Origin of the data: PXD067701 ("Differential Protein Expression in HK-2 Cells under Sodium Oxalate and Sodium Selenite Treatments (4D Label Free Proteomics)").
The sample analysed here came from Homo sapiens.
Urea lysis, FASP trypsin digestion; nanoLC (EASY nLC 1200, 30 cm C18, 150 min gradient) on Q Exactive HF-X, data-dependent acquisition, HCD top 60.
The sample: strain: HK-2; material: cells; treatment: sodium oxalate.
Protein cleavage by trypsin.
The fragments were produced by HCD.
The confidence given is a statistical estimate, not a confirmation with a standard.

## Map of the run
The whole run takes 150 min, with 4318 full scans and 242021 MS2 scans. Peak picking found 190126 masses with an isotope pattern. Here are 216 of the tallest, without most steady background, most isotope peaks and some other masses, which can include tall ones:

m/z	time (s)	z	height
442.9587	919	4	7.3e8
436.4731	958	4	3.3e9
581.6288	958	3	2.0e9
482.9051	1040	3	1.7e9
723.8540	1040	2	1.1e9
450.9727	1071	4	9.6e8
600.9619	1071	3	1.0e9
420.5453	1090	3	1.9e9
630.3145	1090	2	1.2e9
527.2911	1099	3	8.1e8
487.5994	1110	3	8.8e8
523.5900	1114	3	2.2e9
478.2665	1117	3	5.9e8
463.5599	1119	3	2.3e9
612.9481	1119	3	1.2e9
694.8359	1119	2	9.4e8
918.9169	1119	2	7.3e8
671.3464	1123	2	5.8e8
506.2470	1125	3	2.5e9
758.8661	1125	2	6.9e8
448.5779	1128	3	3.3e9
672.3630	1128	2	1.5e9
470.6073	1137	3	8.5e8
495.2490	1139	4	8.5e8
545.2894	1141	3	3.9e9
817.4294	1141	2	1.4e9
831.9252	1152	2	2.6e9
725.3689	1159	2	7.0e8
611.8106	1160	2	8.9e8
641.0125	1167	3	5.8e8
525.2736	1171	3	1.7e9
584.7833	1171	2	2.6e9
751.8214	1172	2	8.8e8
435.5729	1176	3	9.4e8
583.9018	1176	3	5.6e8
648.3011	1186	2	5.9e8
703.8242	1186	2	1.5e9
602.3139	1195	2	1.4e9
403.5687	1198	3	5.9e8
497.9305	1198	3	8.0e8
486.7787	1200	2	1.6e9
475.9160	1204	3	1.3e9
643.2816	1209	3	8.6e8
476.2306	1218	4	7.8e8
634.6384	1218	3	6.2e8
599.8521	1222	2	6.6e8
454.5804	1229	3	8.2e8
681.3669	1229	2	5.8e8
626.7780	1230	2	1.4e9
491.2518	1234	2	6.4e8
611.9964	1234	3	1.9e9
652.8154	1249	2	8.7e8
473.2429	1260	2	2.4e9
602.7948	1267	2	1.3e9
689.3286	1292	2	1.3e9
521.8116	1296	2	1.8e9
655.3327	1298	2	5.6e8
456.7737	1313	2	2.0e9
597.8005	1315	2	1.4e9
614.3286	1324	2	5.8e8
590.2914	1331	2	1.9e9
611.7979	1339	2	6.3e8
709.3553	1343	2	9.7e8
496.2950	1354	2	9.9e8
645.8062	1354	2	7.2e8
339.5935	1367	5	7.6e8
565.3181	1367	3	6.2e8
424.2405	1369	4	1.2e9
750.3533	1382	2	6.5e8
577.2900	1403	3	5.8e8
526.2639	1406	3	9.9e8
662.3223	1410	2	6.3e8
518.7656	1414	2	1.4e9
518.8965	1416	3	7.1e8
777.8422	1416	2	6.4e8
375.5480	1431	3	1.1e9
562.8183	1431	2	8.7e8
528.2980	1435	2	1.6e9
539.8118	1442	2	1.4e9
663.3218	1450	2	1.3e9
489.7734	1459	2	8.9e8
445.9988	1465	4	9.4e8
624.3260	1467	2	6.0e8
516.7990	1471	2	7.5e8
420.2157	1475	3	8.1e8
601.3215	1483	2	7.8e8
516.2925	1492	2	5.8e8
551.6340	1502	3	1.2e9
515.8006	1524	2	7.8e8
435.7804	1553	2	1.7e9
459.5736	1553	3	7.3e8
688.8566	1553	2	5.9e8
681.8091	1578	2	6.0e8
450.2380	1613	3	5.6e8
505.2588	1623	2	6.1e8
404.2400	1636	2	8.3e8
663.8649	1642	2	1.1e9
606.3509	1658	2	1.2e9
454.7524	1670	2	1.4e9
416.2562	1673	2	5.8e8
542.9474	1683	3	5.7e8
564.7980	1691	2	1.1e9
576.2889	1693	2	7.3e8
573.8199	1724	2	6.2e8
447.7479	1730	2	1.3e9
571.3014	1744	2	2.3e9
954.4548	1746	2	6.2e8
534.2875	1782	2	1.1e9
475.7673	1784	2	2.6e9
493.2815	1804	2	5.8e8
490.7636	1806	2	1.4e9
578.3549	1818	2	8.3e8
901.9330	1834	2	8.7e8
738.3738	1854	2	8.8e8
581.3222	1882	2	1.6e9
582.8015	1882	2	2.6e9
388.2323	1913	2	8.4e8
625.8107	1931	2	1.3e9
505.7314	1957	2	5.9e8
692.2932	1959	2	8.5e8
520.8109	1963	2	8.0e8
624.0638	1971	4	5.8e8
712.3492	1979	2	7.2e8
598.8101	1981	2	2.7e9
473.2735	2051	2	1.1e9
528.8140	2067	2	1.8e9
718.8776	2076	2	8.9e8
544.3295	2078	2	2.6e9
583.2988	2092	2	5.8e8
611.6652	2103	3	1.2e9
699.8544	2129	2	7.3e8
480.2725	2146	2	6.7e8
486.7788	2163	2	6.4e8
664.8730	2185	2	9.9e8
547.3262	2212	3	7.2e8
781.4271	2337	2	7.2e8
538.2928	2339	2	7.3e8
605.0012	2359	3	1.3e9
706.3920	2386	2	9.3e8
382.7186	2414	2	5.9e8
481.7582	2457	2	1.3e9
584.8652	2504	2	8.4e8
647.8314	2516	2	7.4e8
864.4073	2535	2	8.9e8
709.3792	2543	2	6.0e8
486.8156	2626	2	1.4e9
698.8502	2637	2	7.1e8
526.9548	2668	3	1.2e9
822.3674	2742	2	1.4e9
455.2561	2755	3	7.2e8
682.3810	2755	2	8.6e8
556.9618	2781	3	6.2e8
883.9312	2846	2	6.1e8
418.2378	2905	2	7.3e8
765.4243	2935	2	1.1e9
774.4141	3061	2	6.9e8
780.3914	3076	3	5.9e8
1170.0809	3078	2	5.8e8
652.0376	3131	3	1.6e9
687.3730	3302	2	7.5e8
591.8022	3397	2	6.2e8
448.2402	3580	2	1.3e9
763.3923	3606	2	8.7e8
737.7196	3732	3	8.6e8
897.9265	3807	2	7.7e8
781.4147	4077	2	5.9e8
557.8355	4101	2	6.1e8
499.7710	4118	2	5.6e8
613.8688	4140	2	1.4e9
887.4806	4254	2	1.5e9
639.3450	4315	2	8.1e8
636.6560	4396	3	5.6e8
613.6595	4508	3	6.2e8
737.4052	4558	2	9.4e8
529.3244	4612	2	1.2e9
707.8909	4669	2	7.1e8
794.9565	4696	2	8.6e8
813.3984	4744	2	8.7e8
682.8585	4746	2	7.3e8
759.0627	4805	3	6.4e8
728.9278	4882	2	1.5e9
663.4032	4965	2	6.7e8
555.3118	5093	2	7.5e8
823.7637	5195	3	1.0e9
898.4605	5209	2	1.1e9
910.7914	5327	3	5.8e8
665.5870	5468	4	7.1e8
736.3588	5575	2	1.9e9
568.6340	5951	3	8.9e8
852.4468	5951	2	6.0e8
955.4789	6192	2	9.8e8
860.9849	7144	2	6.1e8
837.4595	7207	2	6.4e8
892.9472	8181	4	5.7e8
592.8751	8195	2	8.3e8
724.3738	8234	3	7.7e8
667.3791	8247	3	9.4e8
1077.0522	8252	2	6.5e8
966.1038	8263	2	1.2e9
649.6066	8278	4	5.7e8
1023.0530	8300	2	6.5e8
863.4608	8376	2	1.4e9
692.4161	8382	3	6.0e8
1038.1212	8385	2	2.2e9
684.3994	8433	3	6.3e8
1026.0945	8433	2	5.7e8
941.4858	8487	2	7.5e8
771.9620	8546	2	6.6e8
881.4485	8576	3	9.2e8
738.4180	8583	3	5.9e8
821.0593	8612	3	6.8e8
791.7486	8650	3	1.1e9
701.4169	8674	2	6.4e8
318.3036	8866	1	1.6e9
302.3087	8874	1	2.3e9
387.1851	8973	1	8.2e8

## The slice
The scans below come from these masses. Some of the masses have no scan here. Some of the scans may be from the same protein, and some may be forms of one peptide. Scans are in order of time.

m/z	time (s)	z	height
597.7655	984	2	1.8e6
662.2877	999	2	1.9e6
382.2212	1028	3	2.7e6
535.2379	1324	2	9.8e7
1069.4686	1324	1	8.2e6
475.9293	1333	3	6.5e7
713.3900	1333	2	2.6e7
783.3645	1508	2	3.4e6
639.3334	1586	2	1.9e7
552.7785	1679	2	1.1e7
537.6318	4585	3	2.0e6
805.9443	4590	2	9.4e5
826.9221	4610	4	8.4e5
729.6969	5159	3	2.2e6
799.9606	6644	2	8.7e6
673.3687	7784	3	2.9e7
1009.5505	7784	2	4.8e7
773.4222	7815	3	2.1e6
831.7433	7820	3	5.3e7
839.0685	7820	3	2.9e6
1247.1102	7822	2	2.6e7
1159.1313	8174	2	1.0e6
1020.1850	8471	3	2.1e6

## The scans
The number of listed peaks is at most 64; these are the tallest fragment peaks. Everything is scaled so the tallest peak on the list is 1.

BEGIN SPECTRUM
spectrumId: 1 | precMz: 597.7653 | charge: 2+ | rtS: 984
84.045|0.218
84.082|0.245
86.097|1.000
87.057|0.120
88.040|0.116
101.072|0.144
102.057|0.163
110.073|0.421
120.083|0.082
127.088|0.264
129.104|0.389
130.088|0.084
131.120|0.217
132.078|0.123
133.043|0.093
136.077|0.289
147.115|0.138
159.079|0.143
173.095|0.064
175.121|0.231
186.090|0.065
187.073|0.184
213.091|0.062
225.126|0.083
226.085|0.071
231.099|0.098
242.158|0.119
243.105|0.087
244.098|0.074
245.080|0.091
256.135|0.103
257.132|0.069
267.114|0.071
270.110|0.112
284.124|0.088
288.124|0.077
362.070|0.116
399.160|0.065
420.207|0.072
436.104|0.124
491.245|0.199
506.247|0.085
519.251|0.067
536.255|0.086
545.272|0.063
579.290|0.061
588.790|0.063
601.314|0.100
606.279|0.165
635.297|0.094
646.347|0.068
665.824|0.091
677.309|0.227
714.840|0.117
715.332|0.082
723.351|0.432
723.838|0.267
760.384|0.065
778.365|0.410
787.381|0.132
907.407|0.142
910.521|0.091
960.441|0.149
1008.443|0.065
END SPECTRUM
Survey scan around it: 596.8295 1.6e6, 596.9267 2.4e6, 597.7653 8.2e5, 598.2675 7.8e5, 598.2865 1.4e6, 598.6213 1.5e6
Sequence: DATETADAMNR (almost certain)
Source protein: Myosin-9 (MYH9, P35579)
Assignments: 84.045 [imm(E-H2O)], 87.057 [imm(N)], 88.040 [a1], 102.057 [imm(E)], 159.079 [a2], 175.121 [y1], 187.073 [b2], 270.110 [b3-H2O], 288.124 [b3], 399.160 [b4-H2O], 420.207 [y3], 491.245 [y4], 606.279 [y5], 677.309 [y6], 778.365 [y7], 907.407 [y8], 1008.443 [y9]

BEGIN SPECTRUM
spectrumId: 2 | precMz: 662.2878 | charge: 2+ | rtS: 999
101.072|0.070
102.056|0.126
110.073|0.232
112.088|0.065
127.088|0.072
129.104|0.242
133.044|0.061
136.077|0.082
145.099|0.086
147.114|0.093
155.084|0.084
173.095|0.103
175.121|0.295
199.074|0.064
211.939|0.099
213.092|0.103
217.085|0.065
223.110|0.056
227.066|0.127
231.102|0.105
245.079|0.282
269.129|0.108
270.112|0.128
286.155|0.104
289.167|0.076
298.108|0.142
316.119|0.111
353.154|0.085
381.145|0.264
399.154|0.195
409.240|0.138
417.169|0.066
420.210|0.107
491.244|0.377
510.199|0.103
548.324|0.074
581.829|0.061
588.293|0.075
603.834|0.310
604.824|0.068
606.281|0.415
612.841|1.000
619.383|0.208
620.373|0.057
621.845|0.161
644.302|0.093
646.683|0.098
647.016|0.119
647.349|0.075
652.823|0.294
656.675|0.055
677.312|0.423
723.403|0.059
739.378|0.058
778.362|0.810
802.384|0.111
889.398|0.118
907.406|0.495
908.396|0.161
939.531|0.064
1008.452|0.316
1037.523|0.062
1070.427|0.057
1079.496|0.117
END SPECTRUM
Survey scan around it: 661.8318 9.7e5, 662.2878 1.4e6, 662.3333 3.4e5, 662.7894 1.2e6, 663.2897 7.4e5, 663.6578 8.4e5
Against scan 1, this peptide measures about 129.04 Da heavier. The peaks in common include that scan's y1, y3, y4, y5, y6, y7, y8 and y9. Moved by the same mass: that scan's b2 to 316.119 (b3 here), b3 to 417.169 (b4 here).
Sequence: EDATETADAMNR (almost certain)
Source protein: Myosin-9 (MYH9, P35579)
Assignments: 102.056 [a1], 112.088 [imm(R-NH3)], 145.099 [internal AT-CO], 155.084 [internal AT-H2O], 173.095 [internal AT], 175.121 [y1], 213.092 [internal TE-H2O], 217.085 [a2], 227.066 [b2-H2O], 231.102 [internal TE], 245.079 [b2], 289.167 [y2], 298.108 [b3-H2O], 316.119 [b3], 399.154 [b4-H2O], 417.169 [b4], 420.210 [y3], 491.244 [y4], 606.281 [y5], 677.312 [y6], 778.362 [y7], 889.398 [y8-H2O], 907.406 [y8], 1008.452 [y9], 1079.496 [y10]

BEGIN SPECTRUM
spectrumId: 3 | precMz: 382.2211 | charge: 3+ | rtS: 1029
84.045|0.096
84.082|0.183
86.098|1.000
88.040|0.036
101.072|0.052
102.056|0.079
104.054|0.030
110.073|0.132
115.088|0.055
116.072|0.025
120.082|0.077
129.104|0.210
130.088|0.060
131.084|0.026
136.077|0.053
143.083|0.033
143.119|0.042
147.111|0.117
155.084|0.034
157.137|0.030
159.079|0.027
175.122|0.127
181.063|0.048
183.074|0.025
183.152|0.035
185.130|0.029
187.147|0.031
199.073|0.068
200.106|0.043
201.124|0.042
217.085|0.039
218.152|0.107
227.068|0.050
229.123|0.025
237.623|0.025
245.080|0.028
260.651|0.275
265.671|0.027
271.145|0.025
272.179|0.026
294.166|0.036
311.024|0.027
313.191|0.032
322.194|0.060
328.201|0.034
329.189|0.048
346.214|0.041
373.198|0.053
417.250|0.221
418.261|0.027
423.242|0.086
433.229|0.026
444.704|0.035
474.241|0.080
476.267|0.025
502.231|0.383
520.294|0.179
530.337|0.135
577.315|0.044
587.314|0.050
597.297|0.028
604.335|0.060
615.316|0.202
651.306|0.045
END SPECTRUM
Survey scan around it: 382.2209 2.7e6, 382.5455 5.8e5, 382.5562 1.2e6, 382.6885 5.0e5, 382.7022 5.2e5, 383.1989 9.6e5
Sequence: SREEILAQAK (almost certain)
Source protein: Myosin-9 (MYH9, P35579)
Assignments: 84.045 [imm(E-H2O)], 84.082 [imm(K-NH3)], 86.098 [imm(L/I)], 101.072 [imm(Q)], 102.056 [imm(E)], 129.104 [y1-H2O], 130.088 [y1-NH3], 157.137 [internal LA-CO], 185.130 [internal LA], 200.106 [internal AQ], 201.124 [y2-NH3], 218.152 [y2], 265.671 [y5++], 271.145 [internal AQA], 313.191 [internal LAQ], 328.201 [y3-H2O], 329.189 [y3-NH3], 346.214 [y3], 417.250 [y4], 502.231 [b4], 530.337 [y5], 615.316 [b5]

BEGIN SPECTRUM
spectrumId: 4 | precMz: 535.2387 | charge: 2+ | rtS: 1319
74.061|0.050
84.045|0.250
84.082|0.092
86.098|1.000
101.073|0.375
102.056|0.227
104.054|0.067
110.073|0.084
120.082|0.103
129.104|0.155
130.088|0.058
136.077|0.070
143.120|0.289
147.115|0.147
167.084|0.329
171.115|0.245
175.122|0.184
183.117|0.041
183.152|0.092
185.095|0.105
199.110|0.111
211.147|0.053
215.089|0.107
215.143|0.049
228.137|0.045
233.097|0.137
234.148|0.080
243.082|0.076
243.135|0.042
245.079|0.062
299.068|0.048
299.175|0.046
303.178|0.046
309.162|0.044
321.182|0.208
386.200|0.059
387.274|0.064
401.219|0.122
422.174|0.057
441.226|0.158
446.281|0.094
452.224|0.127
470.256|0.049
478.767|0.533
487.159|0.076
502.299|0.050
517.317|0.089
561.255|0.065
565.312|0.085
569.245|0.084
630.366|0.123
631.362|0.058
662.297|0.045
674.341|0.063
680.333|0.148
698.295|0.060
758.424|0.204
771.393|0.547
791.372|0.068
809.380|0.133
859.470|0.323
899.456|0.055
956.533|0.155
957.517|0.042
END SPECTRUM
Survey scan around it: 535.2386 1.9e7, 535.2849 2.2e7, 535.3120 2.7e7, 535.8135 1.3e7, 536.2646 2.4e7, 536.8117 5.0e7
Sequence: EMEDLMSSK (almost certain)
Source protein: Myosin-9 (MYH9, P35579)
Assignments: 84.045 [imm(E-H2O)], 84.082 [imm(K-NH3)], 86.098 [imm(L/I)], 102.056 [a1], 104.054 [imm(M)], 129.104 [y1-H2O], 130.088 [y1-NH3], 147.115 [y1], 233.097 [a2], 234.148 [y2], 243.082 [b2-H2O], 321.182 [y3], 452.224 [y4], 487.159 [b4-H2O], 565.312 [y5], 680.333 [y6], 791.372 [y7-H2O], 809.380 [y7]

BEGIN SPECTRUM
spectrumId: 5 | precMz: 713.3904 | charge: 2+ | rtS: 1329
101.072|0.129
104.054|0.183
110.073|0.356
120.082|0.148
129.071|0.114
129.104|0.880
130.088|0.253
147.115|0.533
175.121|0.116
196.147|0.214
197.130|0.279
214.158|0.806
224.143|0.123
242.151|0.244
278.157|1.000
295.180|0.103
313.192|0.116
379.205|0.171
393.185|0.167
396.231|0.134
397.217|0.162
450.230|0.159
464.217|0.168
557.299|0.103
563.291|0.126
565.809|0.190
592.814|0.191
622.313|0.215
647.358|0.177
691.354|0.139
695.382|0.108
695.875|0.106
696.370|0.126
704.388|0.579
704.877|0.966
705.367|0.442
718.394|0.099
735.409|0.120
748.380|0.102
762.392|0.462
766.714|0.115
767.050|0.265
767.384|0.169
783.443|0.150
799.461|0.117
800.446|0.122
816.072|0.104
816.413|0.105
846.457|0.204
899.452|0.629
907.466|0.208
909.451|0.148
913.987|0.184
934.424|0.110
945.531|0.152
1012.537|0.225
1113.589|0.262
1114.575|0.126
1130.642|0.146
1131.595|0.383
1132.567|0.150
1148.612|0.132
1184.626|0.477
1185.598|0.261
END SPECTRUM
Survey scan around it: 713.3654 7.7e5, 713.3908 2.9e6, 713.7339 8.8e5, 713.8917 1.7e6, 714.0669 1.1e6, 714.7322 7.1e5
Sequence: QIATLHAQVADMK (almost certain)
Source protein: Myosin-9 (MYH9, P35579)
Assignments: 101.072 [a1], 104.054 [imm(M)], 110.073 [imm(H)], 129.104 [y1-H2O], 130.088 [y1-NH3], 147.115 [y1], 214.158 [a2], 224.143 [b2-H2O], 242.151 [b2], 278.157 [y2], 295.180 [b3-H2O], 313.192 [b3], 393.185 [y3], 396.231 [b4-H2O], 397.217 [b4-NH3], 450.230 [y8++], 464.217 [y4], 557.299 [y10++], 563.291 [y5], 565.809 [b11-H2O++], 592.814 [y11++], 647.358 [b6-NH3], 691.354 [y6], 704.388 [precursor-H2O++], 704.877 [precursor-NH3++], 718.394 [b7-NH3], 762.392 [y7], 846.457 [b8-NH3], 899.452 [y8], 945.531 [b9-NH3], 1012.537 [y9], 1113.589 [y10], 1131.595 [b11-NH3], 1148.612 [b11], 1184.626 [y11]

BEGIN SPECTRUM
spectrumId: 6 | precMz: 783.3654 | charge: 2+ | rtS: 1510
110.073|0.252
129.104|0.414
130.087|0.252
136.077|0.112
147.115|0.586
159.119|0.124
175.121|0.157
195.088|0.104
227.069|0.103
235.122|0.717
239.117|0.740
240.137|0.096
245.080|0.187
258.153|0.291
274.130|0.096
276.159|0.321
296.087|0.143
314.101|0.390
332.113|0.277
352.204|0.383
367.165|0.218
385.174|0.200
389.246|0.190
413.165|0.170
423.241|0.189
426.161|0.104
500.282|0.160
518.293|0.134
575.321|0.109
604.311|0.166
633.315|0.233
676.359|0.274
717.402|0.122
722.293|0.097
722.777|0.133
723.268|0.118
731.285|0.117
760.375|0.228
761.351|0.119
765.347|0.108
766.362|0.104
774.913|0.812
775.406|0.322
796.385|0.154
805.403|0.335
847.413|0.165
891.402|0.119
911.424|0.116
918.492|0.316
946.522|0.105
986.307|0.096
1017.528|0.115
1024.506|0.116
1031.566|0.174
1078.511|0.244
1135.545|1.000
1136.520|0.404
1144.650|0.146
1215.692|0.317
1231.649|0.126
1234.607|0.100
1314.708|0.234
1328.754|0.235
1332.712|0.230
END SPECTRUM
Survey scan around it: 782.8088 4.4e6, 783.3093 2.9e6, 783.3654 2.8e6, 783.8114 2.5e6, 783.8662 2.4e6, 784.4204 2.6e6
Sequence: EDSVGC[Carbamidomethyl]LETAEEVK (almost certain)
Source protein: Myosin-9 (MYH9, P35579)
Assignments: 129.104 [y1-H2O], 130.087 [y1-NH3], 147.115 [y1], 227.069 [b2-H2O], 245.080 [b2], 314.101 [b3-H2O], 332.113 [b3], 676.359 [y6], 805.403 [y7], 918.492 [y8], 1135.545 [y10], 1234.607 [y11]

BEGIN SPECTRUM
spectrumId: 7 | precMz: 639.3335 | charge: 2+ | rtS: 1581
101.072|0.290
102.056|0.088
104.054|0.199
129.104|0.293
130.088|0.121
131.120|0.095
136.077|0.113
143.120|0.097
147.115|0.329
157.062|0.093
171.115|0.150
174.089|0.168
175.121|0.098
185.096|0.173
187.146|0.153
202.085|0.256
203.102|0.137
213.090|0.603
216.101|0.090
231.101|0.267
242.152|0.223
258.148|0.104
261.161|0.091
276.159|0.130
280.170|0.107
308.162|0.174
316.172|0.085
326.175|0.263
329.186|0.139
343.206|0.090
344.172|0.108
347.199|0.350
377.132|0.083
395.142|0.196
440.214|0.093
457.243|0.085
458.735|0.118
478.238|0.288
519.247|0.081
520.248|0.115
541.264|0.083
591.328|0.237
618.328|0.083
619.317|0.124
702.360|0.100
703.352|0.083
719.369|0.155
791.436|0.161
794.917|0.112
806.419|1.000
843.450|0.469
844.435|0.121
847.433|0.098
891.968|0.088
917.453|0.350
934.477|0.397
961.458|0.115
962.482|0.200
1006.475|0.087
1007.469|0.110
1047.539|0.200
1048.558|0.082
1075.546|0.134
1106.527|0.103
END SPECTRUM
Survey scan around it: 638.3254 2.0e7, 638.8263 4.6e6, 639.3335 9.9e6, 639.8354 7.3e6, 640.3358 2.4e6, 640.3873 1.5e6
Sequence: ETLQSQLMAEK (almost certain)
Source protein: Myosin-9 (MYH9, P35579)
Assignments: 101.072 [imm(Q)], 102.056 [a1], 104.054 [imm(M)], 129.104 [y1-H2O], 130.088 [y1-NH3], 147.115 [y1], 203.102 [a2], 213.090 [b2-H2O], 216.101 [internal QS], 231.101 [b2], 242.152 [internal LQ], 258.148 [y2-H2O], 276.159 [y2], 316.172 [internal LMA], 326.175 [b3-H2O], 329.186 [y3-H2O], 347.199 [y3], 457.243 [internal LQSQ], 458.735 [y8-H2O++], 478.238 [y4], 541.264 [b5-H2O], 591.328 [y5], 702.360 [y6-NH3], 719.369 [y6], 806.419 [y7], 917.453 [y8-NH3], 934.477 [y8], 1047.539 [y9]

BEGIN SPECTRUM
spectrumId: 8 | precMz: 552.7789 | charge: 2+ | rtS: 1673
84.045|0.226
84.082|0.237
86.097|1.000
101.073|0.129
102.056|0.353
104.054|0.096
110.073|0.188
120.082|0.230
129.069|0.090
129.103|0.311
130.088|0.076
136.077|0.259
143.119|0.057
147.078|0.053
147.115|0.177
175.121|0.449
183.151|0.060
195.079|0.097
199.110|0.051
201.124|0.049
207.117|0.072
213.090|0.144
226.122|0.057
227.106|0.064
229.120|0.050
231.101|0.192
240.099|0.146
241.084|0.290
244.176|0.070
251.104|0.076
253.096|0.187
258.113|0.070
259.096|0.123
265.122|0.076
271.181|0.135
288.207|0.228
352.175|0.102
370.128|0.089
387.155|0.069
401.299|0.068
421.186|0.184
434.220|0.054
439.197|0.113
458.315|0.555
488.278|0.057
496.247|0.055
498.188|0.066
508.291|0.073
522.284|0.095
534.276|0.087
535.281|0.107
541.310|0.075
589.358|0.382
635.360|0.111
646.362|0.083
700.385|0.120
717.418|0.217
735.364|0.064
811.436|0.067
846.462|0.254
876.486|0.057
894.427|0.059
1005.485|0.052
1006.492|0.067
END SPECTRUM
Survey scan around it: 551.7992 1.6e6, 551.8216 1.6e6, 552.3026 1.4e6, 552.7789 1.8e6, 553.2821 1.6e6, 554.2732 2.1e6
Sequence: EEEQMGLLR (almost certain)
Source protein: Myosin-9 (MYH9, P35579)
Assignments: 84.045 [imm(E-H2O)], 86.097 [imm(L/I)], 101.073 [imm(Q)], 102.056 [a1], 104.054 [imm(M)], 175.121 [y1], 231.101 [a2], 240.099 [internal EQ-H2O], 241.084 [b2-H2O], 258.113 [internal EQ], 259.096 [b2], 271.181 [y2-NH3], 288.207 [y2], 370.128 [b3-H2O], 387.155 [internal EEQ], 458.315 [y4], 498.188 [b4-H2O], 589.358 [y5], 700.385 [y6-NH3], 717.418 [y6], 846.462 [y7]

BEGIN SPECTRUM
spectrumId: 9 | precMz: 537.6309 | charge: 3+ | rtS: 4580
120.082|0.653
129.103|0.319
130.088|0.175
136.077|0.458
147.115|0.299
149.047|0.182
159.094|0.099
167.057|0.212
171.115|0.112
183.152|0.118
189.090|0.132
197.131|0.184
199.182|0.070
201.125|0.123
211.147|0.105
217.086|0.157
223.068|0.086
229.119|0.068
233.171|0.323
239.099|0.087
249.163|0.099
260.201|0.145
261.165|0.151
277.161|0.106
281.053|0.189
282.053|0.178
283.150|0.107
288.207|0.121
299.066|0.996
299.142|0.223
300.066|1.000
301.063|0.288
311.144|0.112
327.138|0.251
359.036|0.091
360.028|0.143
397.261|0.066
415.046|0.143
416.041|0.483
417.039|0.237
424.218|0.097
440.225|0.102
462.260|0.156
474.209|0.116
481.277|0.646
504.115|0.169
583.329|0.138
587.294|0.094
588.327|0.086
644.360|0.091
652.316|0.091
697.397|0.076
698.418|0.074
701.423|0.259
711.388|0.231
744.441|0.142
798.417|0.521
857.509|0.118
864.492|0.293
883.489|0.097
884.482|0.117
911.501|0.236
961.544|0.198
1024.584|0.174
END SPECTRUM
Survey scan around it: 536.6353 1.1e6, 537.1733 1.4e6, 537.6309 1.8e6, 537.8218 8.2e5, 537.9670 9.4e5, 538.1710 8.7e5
Sequence: IFYYLLSGAGEHLK (almost certain)
Source protein: Myosin-9 (MYH9, P35579)
Assignments: 120.082 [imm(F)], 129.103 [y1-H2O], 130.088 [y1-NH3], 136.077 [imm(Y)], 147.115 [y1], 233.171 [a2], 260.201 [y2], 261.165 [b2], 397.261 [y3], 440.225 [internal YYL], 474.209 [internal FYY], 583.329 [y5], 587.294 [b4], 711.388 [y7], 798.417 [y8], 911.501 [y9], 1024.584 [y10]

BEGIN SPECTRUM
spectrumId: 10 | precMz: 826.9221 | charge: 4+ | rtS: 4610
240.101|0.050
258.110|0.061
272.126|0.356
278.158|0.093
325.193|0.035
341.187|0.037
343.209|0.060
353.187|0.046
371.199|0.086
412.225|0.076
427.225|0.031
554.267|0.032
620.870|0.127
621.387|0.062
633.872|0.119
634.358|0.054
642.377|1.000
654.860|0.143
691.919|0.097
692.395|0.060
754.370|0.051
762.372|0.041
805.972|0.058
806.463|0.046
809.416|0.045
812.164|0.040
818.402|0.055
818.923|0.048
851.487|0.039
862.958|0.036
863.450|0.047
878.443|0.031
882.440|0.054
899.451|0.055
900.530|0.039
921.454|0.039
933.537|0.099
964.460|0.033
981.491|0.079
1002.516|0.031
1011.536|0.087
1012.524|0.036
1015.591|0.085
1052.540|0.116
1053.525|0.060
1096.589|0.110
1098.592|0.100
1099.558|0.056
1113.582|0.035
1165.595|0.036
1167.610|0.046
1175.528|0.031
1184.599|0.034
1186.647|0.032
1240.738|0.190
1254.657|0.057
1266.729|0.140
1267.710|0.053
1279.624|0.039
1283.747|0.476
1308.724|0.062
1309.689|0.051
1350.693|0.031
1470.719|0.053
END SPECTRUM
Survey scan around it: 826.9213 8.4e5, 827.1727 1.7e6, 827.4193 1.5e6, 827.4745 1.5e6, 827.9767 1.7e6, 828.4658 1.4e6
Sequence: EQLEEEEEAKHNLEK[Carbamyl]QIATLHAQVADMK (less likely); else EQLEEEEEAK[Carbamyl]HNLEKQIATLHAQVADMK (less likely)
Source protein: Myosin-9 (MYH9, P35579), if the peptide is right
Assignments (best match): 240.101 [b2-H2O], 258.110 [b2], 278.158 [y2], 353.187 [b3-H2O], 371.199 [b3], 762.372 [y7], 863.450 [y15++], 899.451 [y8], 1012.524 [y9], 1053.525 [b27+++], 1113.582 [y10], 1167.610 [y11-NH3], 1184.599 [y11]

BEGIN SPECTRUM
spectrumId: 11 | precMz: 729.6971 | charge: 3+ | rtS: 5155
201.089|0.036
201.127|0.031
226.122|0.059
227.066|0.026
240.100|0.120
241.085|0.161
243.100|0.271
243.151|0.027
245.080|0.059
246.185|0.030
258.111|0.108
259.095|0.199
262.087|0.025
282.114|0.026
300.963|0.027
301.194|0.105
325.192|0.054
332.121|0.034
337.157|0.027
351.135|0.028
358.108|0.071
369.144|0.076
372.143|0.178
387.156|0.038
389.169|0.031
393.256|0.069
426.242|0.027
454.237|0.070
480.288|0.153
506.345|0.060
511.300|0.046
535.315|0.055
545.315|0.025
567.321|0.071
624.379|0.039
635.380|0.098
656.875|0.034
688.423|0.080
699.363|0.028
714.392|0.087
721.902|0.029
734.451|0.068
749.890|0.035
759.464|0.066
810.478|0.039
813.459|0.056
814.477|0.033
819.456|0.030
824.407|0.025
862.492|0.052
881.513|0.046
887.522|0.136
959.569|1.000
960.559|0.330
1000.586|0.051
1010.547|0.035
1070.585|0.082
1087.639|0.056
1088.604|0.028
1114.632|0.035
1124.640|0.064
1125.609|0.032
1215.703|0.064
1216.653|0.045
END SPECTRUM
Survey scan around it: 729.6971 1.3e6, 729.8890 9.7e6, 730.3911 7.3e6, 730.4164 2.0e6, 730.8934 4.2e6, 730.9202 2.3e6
Sequence: EDMAELTC[Carbamidomethyl]LNEASVLHNLK (highly likely)
Source protein: Myosin-9 (MYH9, P35579) (or a close relative)
Assignments: 227.066 [b2-H2O], 245.080 [b2], 358.108 [b3-H2O], 511.300 [y4], 624.379 [y5], 699.363 [y12++], 749.890 [y13++], 810.478 [y7], 881.513 [y8], 1010.547 [y9]

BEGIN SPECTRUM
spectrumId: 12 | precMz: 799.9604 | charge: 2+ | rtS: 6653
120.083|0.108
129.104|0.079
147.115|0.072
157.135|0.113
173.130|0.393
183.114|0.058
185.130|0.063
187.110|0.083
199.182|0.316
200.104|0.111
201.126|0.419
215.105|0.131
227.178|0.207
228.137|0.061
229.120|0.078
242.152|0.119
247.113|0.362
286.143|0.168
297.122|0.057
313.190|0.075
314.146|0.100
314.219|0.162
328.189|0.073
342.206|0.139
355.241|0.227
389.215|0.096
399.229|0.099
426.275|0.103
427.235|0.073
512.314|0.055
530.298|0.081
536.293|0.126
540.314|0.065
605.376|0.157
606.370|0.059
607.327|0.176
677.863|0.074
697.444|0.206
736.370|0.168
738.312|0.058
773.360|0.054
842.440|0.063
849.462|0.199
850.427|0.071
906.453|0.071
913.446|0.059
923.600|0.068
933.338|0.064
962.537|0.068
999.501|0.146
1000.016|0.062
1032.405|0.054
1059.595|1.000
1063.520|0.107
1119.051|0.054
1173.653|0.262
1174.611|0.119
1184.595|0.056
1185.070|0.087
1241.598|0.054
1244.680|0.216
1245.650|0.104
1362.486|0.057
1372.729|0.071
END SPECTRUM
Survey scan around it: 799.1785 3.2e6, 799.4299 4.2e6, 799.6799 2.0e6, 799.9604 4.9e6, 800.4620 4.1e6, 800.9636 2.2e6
Sequence: LLQANPILEAFGNAK (highly likely); else IIQANPLLEAFGNAK (less likely)
Source protein: Myosin-9 (MYH9, P35579) (or a close relative)
Assignments (best match): 120.083 [imm(F)], 129.104 [y1-H2O], 147.115 [y1], 199.182 [a2], 200.104 [internal QA], 201.126 [y2-NH3], 227.178 [b2], 242.152 [internal LQ], 313.190 [internal LQA], 355.241 [b3], 389.215 [y4], 426.275 [b4], 427.235 [internal LQAN], 530.298 [y10++], 536.293 [y5], 540.314 [b5], 607.327 [y6], 677.863 [y13-H2O++], 736.370 [y7], 849.462 [y8], 962.537 [y9], 1059.595 [y10], 1173.653 [y11], 1244.680 [y12], 1372.729 [y13]

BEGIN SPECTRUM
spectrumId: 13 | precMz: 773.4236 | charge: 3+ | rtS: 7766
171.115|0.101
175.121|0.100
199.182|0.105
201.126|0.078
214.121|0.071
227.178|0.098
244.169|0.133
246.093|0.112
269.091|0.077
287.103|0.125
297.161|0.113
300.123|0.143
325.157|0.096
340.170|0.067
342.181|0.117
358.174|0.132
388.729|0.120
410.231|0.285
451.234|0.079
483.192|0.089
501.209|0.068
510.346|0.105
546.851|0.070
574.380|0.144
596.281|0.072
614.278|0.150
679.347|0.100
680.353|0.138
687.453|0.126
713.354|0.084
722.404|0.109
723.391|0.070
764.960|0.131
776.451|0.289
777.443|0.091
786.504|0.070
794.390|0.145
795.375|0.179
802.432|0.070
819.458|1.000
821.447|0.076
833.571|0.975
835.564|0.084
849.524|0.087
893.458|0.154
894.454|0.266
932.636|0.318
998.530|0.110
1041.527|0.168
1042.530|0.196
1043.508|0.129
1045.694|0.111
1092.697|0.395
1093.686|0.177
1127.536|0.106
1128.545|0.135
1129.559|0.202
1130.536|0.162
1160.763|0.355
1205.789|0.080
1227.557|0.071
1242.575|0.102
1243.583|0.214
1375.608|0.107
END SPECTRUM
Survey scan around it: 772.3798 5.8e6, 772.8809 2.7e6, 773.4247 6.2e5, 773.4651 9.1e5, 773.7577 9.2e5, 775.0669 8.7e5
Sequence: IIGLDQVAGMSETALPGAFK[Carbamyl]TR (about even)
Source protein: Myosin-9 (MYH9, P35579), if the peptide is right
Assignments: 175.121 [y1], 199.182 [a2], 227.178 [b2], 410.231 [y7++], 722.404 [y6], 802.432 [y7-NH3], 819.458 [y7], 998.530 [b10]

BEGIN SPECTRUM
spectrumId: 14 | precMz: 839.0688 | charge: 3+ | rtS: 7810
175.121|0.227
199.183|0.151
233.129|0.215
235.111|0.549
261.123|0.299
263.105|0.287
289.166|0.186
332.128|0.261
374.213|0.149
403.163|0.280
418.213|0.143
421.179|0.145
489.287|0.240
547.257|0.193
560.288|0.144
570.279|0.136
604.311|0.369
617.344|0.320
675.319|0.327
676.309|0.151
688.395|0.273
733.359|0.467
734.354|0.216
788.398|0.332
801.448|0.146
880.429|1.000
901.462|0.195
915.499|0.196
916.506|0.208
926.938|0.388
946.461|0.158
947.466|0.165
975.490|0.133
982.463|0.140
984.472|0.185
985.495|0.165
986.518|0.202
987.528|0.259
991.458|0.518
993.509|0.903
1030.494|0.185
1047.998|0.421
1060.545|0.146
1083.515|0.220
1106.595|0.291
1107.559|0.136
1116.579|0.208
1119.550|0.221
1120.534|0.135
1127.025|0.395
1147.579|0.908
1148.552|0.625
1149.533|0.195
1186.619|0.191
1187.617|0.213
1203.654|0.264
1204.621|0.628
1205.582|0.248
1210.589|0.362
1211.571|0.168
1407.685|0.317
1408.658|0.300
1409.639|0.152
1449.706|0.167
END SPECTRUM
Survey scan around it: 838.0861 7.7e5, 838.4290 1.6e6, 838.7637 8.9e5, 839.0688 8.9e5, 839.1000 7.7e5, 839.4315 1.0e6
Sequence: DFSALESQLQDTQELLQEENR with a sodium ion in place of a proton (+21.982 Da) (unlocalised) (highly likely)
Source protein: Myosin-9 (MYH9, P35579)
Assignments: 175.121 [y1], 235.111 [a2], 263.105 [b2], 289.166 [y2], 332.128 [b3-H2O], 403.163 [b4-H2O], 418.213 [y3], 421.179 [b4], 547.257 [y4], 675.319 [y5], 788.398 [y6], 901.462 [y7], 926.938 [y15++], 982.463 [y16-H2O++], 991.458 [b9], 1047.998 [y17++], 1083.515 [y18++], 1119.550 [b10], 1127.025 [y19++]

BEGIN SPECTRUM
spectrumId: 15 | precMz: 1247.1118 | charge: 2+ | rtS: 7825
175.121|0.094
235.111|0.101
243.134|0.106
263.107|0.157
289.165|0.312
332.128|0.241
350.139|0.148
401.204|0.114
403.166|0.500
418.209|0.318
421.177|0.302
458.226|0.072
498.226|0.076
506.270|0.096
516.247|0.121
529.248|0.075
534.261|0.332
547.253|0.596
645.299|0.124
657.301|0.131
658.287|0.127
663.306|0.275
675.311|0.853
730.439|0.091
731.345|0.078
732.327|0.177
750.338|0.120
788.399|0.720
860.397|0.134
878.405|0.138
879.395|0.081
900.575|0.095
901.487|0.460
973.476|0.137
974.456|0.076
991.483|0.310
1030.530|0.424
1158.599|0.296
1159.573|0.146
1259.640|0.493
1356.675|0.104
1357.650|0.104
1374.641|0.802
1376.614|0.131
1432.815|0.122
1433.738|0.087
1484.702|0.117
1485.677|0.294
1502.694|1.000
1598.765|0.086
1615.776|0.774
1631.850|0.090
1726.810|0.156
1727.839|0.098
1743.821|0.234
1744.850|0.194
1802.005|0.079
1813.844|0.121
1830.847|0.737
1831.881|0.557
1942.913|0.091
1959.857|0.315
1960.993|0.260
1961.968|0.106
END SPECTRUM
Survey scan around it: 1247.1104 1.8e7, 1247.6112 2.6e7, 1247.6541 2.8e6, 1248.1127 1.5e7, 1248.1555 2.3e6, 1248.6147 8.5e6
Relative to scan 14, this peptide measures about 21.98 Da lighter. Recurring here: scan 14's b2, b4, y1, y2, y3, y4, y5 and y6.
Sequence: DFSALESQLQDTQELLQEENR (almost certain)
Source protein: Myosin-9 (MYH9, P35579)
Assignments: 175.121 [y1], 235.111 [a2], 263.107 [b2], 289.165 [y2], 332.128 [b3-H2O], 350.139 [b3], 401.204 [internal SALE], 403.166 [b4-H2O], 418.209 [y3], 421.177 [b4], 458.226 [internal LESQ], 506.270 [a5], 516.247 [b5-H2O], 529.248 [y4-H2O], 534.261 [b5], 547.253 [y4], 645.299 [b6-H2O], 657.301 [y5-H2O], 658.287 [y5-NH3], 663.306 [b6], 675.311 [y5], 732.327 [b7-H2O], 750.338 [b7], 788.399 [y6], 860.397 [b8-H2O], 878.405 [b8], 901.487 [y7], 973.476 [b9-H2O], 974.456 [b9-NH3], 991.483 [b9], 1030.530 [y8], 1158.599 [y9], 1259.640 [y10], 1356.675 [y11-H2O], 1357.650 [y11-NH3], 1374.641 [y11], 1484.702 [y12-H2O], 1485.677 [y12-NH3], 1598.765 [y13-NH3], 1813.844 [y15-NH3], 1942.913 [y16-NH3]

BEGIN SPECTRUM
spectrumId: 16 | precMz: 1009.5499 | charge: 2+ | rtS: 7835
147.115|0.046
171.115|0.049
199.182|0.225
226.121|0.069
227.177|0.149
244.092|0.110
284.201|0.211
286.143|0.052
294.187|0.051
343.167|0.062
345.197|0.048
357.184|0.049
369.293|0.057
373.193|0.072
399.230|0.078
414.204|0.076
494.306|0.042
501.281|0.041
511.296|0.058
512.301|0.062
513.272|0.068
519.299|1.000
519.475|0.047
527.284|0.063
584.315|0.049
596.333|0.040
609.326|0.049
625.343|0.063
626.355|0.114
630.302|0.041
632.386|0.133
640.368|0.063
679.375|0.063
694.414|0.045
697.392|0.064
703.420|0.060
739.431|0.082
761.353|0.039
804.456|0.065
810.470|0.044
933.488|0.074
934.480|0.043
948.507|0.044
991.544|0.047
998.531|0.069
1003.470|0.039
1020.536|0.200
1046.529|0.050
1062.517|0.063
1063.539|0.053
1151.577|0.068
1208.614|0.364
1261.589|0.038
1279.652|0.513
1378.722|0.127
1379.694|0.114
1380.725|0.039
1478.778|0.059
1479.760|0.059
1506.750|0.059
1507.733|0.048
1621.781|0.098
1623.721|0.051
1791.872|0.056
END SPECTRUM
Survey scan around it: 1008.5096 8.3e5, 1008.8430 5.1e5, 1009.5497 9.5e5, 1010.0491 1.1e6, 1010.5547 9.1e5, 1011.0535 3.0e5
Sequence: IIGLDQVAGMSETALPGAFK (almost certain)
Source protein: Myosin-9 (MYH9, P35579)
Assignments: 147.115 [y1], 171.115 [internal IG], 199.182 [a2], 227.177 [b2], 244.092 [internal DQ], 284.201 [b3], 494.306 [b5-H2O], 512.301 [b5], 519.299 [y5], 632.386 [y6], 640.368 [b6], 703.420 [y7], 739.431 [b7], 804.456 [y8], 810.470 [b8], 933.488 [y9], 998.531 [b10], 1020.536 [y10], 1151.577 [y11], 1208.614 [y12], 1279.652 [y13], 1378.722 [y14], 1506.750 [y15], 1621.781 [y16], 1791.872 [y18]

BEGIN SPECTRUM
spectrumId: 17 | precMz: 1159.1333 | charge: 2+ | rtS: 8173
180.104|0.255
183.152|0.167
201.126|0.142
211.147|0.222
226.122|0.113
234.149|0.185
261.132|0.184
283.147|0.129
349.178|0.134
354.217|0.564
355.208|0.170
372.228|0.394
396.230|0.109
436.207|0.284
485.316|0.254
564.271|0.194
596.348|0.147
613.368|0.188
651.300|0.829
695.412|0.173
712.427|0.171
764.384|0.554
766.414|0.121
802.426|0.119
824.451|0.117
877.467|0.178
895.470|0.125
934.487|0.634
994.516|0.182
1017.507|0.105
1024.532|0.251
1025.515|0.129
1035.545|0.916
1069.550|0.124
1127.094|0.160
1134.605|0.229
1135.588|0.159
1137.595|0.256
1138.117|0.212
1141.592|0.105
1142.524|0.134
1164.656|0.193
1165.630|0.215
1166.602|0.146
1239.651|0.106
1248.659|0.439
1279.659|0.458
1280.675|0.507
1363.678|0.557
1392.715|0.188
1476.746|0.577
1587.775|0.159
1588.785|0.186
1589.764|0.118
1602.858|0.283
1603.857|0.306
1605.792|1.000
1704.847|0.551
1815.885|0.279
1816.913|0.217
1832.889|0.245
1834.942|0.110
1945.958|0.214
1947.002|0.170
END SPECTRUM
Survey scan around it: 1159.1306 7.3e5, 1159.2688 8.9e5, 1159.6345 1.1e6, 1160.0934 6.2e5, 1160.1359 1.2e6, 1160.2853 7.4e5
Sequence: VTK[Carbamyl]LQVELDNVTGLLSQSDSK (highly likely)
Source protein: Myosin-9 (MYH9, P35579)
Assignments: 201.126 [b2], 234.149 [y2], 349.178 [y3], 354.217 [b3-H2O], 372.228 [b3], 436.207 [y4], 485.316 [b4], 564.271 [y5], 596.348 [b5-NH3], 613.368 [b5], 651.300 [y6], 695.412 [b6-NH3], 712.427 [b6], 764.384 [y7], 824.451 [b7-NH3], 877.467 [y8], 934.487 [y9], 1017.507 [y10-H2O], 1035.545 [y10], 1134.605 [y11], 1165.630 [b10-H2O], 1166.602 [b10-NH3], 1248.659 [y12], 1363.678 [y13], 1476.746 [y14], 1587.775 [y15-H2O], 1588.785 [y15-NH3], 1605.792 [y15], 1704.847 [y16], 1815.885 [y17-NH3], 1832.889 [y17]

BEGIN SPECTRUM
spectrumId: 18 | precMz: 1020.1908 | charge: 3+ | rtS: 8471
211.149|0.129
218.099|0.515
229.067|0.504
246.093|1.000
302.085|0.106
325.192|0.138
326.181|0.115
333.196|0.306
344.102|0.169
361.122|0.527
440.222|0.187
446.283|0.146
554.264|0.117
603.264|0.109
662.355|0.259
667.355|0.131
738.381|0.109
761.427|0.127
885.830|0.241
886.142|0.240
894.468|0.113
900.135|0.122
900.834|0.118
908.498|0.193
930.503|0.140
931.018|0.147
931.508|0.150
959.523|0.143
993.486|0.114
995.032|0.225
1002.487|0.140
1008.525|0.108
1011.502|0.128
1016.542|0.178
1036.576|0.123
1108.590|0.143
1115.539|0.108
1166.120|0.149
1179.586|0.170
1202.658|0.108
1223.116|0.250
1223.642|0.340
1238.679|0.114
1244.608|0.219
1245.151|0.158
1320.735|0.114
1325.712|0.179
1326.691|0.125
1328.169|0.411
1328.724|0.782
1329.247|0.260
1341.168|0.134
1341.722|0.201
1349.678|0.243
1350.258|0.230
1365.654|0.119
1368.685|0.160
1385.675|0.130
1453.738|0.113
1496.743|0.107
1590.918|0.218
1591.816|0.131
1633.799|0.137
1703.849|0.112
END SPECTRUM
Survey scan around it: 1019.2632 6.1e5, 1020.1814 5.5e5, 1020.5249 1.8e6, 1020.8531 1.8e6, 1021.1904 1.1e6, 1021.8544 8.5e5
Sequence: no confident match

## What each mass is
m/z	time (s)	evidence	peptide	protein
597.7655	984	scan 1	DATETADAMNR	MYH9
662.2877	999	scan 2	EDATETADAMNR	MYH9
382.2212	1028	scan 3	SREEILAQAK	MYH9
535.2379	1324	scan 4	EMEDLMSSK	MYH9
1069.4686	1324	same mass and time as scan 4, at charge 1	EMEDLMSSK	MYH9
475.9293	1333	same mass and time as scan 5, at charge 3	QIATLHAQVADMK	MYH9
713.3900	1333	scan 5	QIATLHAQVADMK	MYH9
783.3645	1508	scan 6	EDSVGC[Carbamidomethyl]LETAEEVK	MYH9
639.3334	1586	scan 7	ETLQSQLMAEK	MYH9
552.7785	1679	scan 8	EEEQMGLLR	MYH9
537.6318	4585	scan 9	IFYYLLSGAGEHLK	MYH9
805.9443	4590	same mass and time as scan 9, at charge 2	IFYYLLSGAGEHLK	MYH9
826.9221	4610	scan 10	EQLEEEEEAKHNLEK[Carbamyl]QIATLHAQVADMK (only a guess)	MYH9, if the peptide is right
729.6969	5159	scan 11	EDMAELTC[Carbamidomethyl]LNEASVLHNLK	MYH9 (or a close relative)
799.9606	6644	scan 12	LLQANPILEAFGNAK	MYH9 (or a close relative)
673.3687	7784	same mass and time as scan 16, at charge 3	IIGLDQVAGMSETALPGAFK	MYH9
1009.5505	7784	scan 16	IIGLDQVAGMSETALPGAFK	MYH9
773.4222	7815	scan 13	IIGLDQVAGMSETALPGAFK[Carbamyl]TR (only a guess)	MYH9, if the peptide is right
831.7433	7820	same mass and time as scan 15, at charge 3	DFSALESQLQDTQELLQEENR	MYH9
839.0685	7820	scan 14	DFSALESQLQDTQELLQEENR, carrying a sodium ion in place of a proton (+21.982 Da) at an undetermined site	MYH9
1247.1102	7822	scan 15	DFSALESQLQDTQELLQEENR	MYH9
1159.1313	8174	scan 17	VTK[Carbamyl]LQVELDNVTGLLSQSDSK	MYH9
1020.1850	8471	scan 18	not assigned	-

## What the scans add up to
- Scans 1, 2, 3, 4, 5, 6, 7, 8, 9, 11, 12, 14, 15, 16 and 17: 14 peptides of Myosin-9 (MYH9, P35579). These scans cover residues 84-102, 211-225, 276-289, 333-341, 618-637, 872-882, 1275-1295, 1302-1322, 1358-1370, 1374-1387, 1505-1513, 1660-1669 and 1901-1912 of its 1960 residues. 2 of the peptides could also come from a close relative. Scans 10 and 13 may belong here too.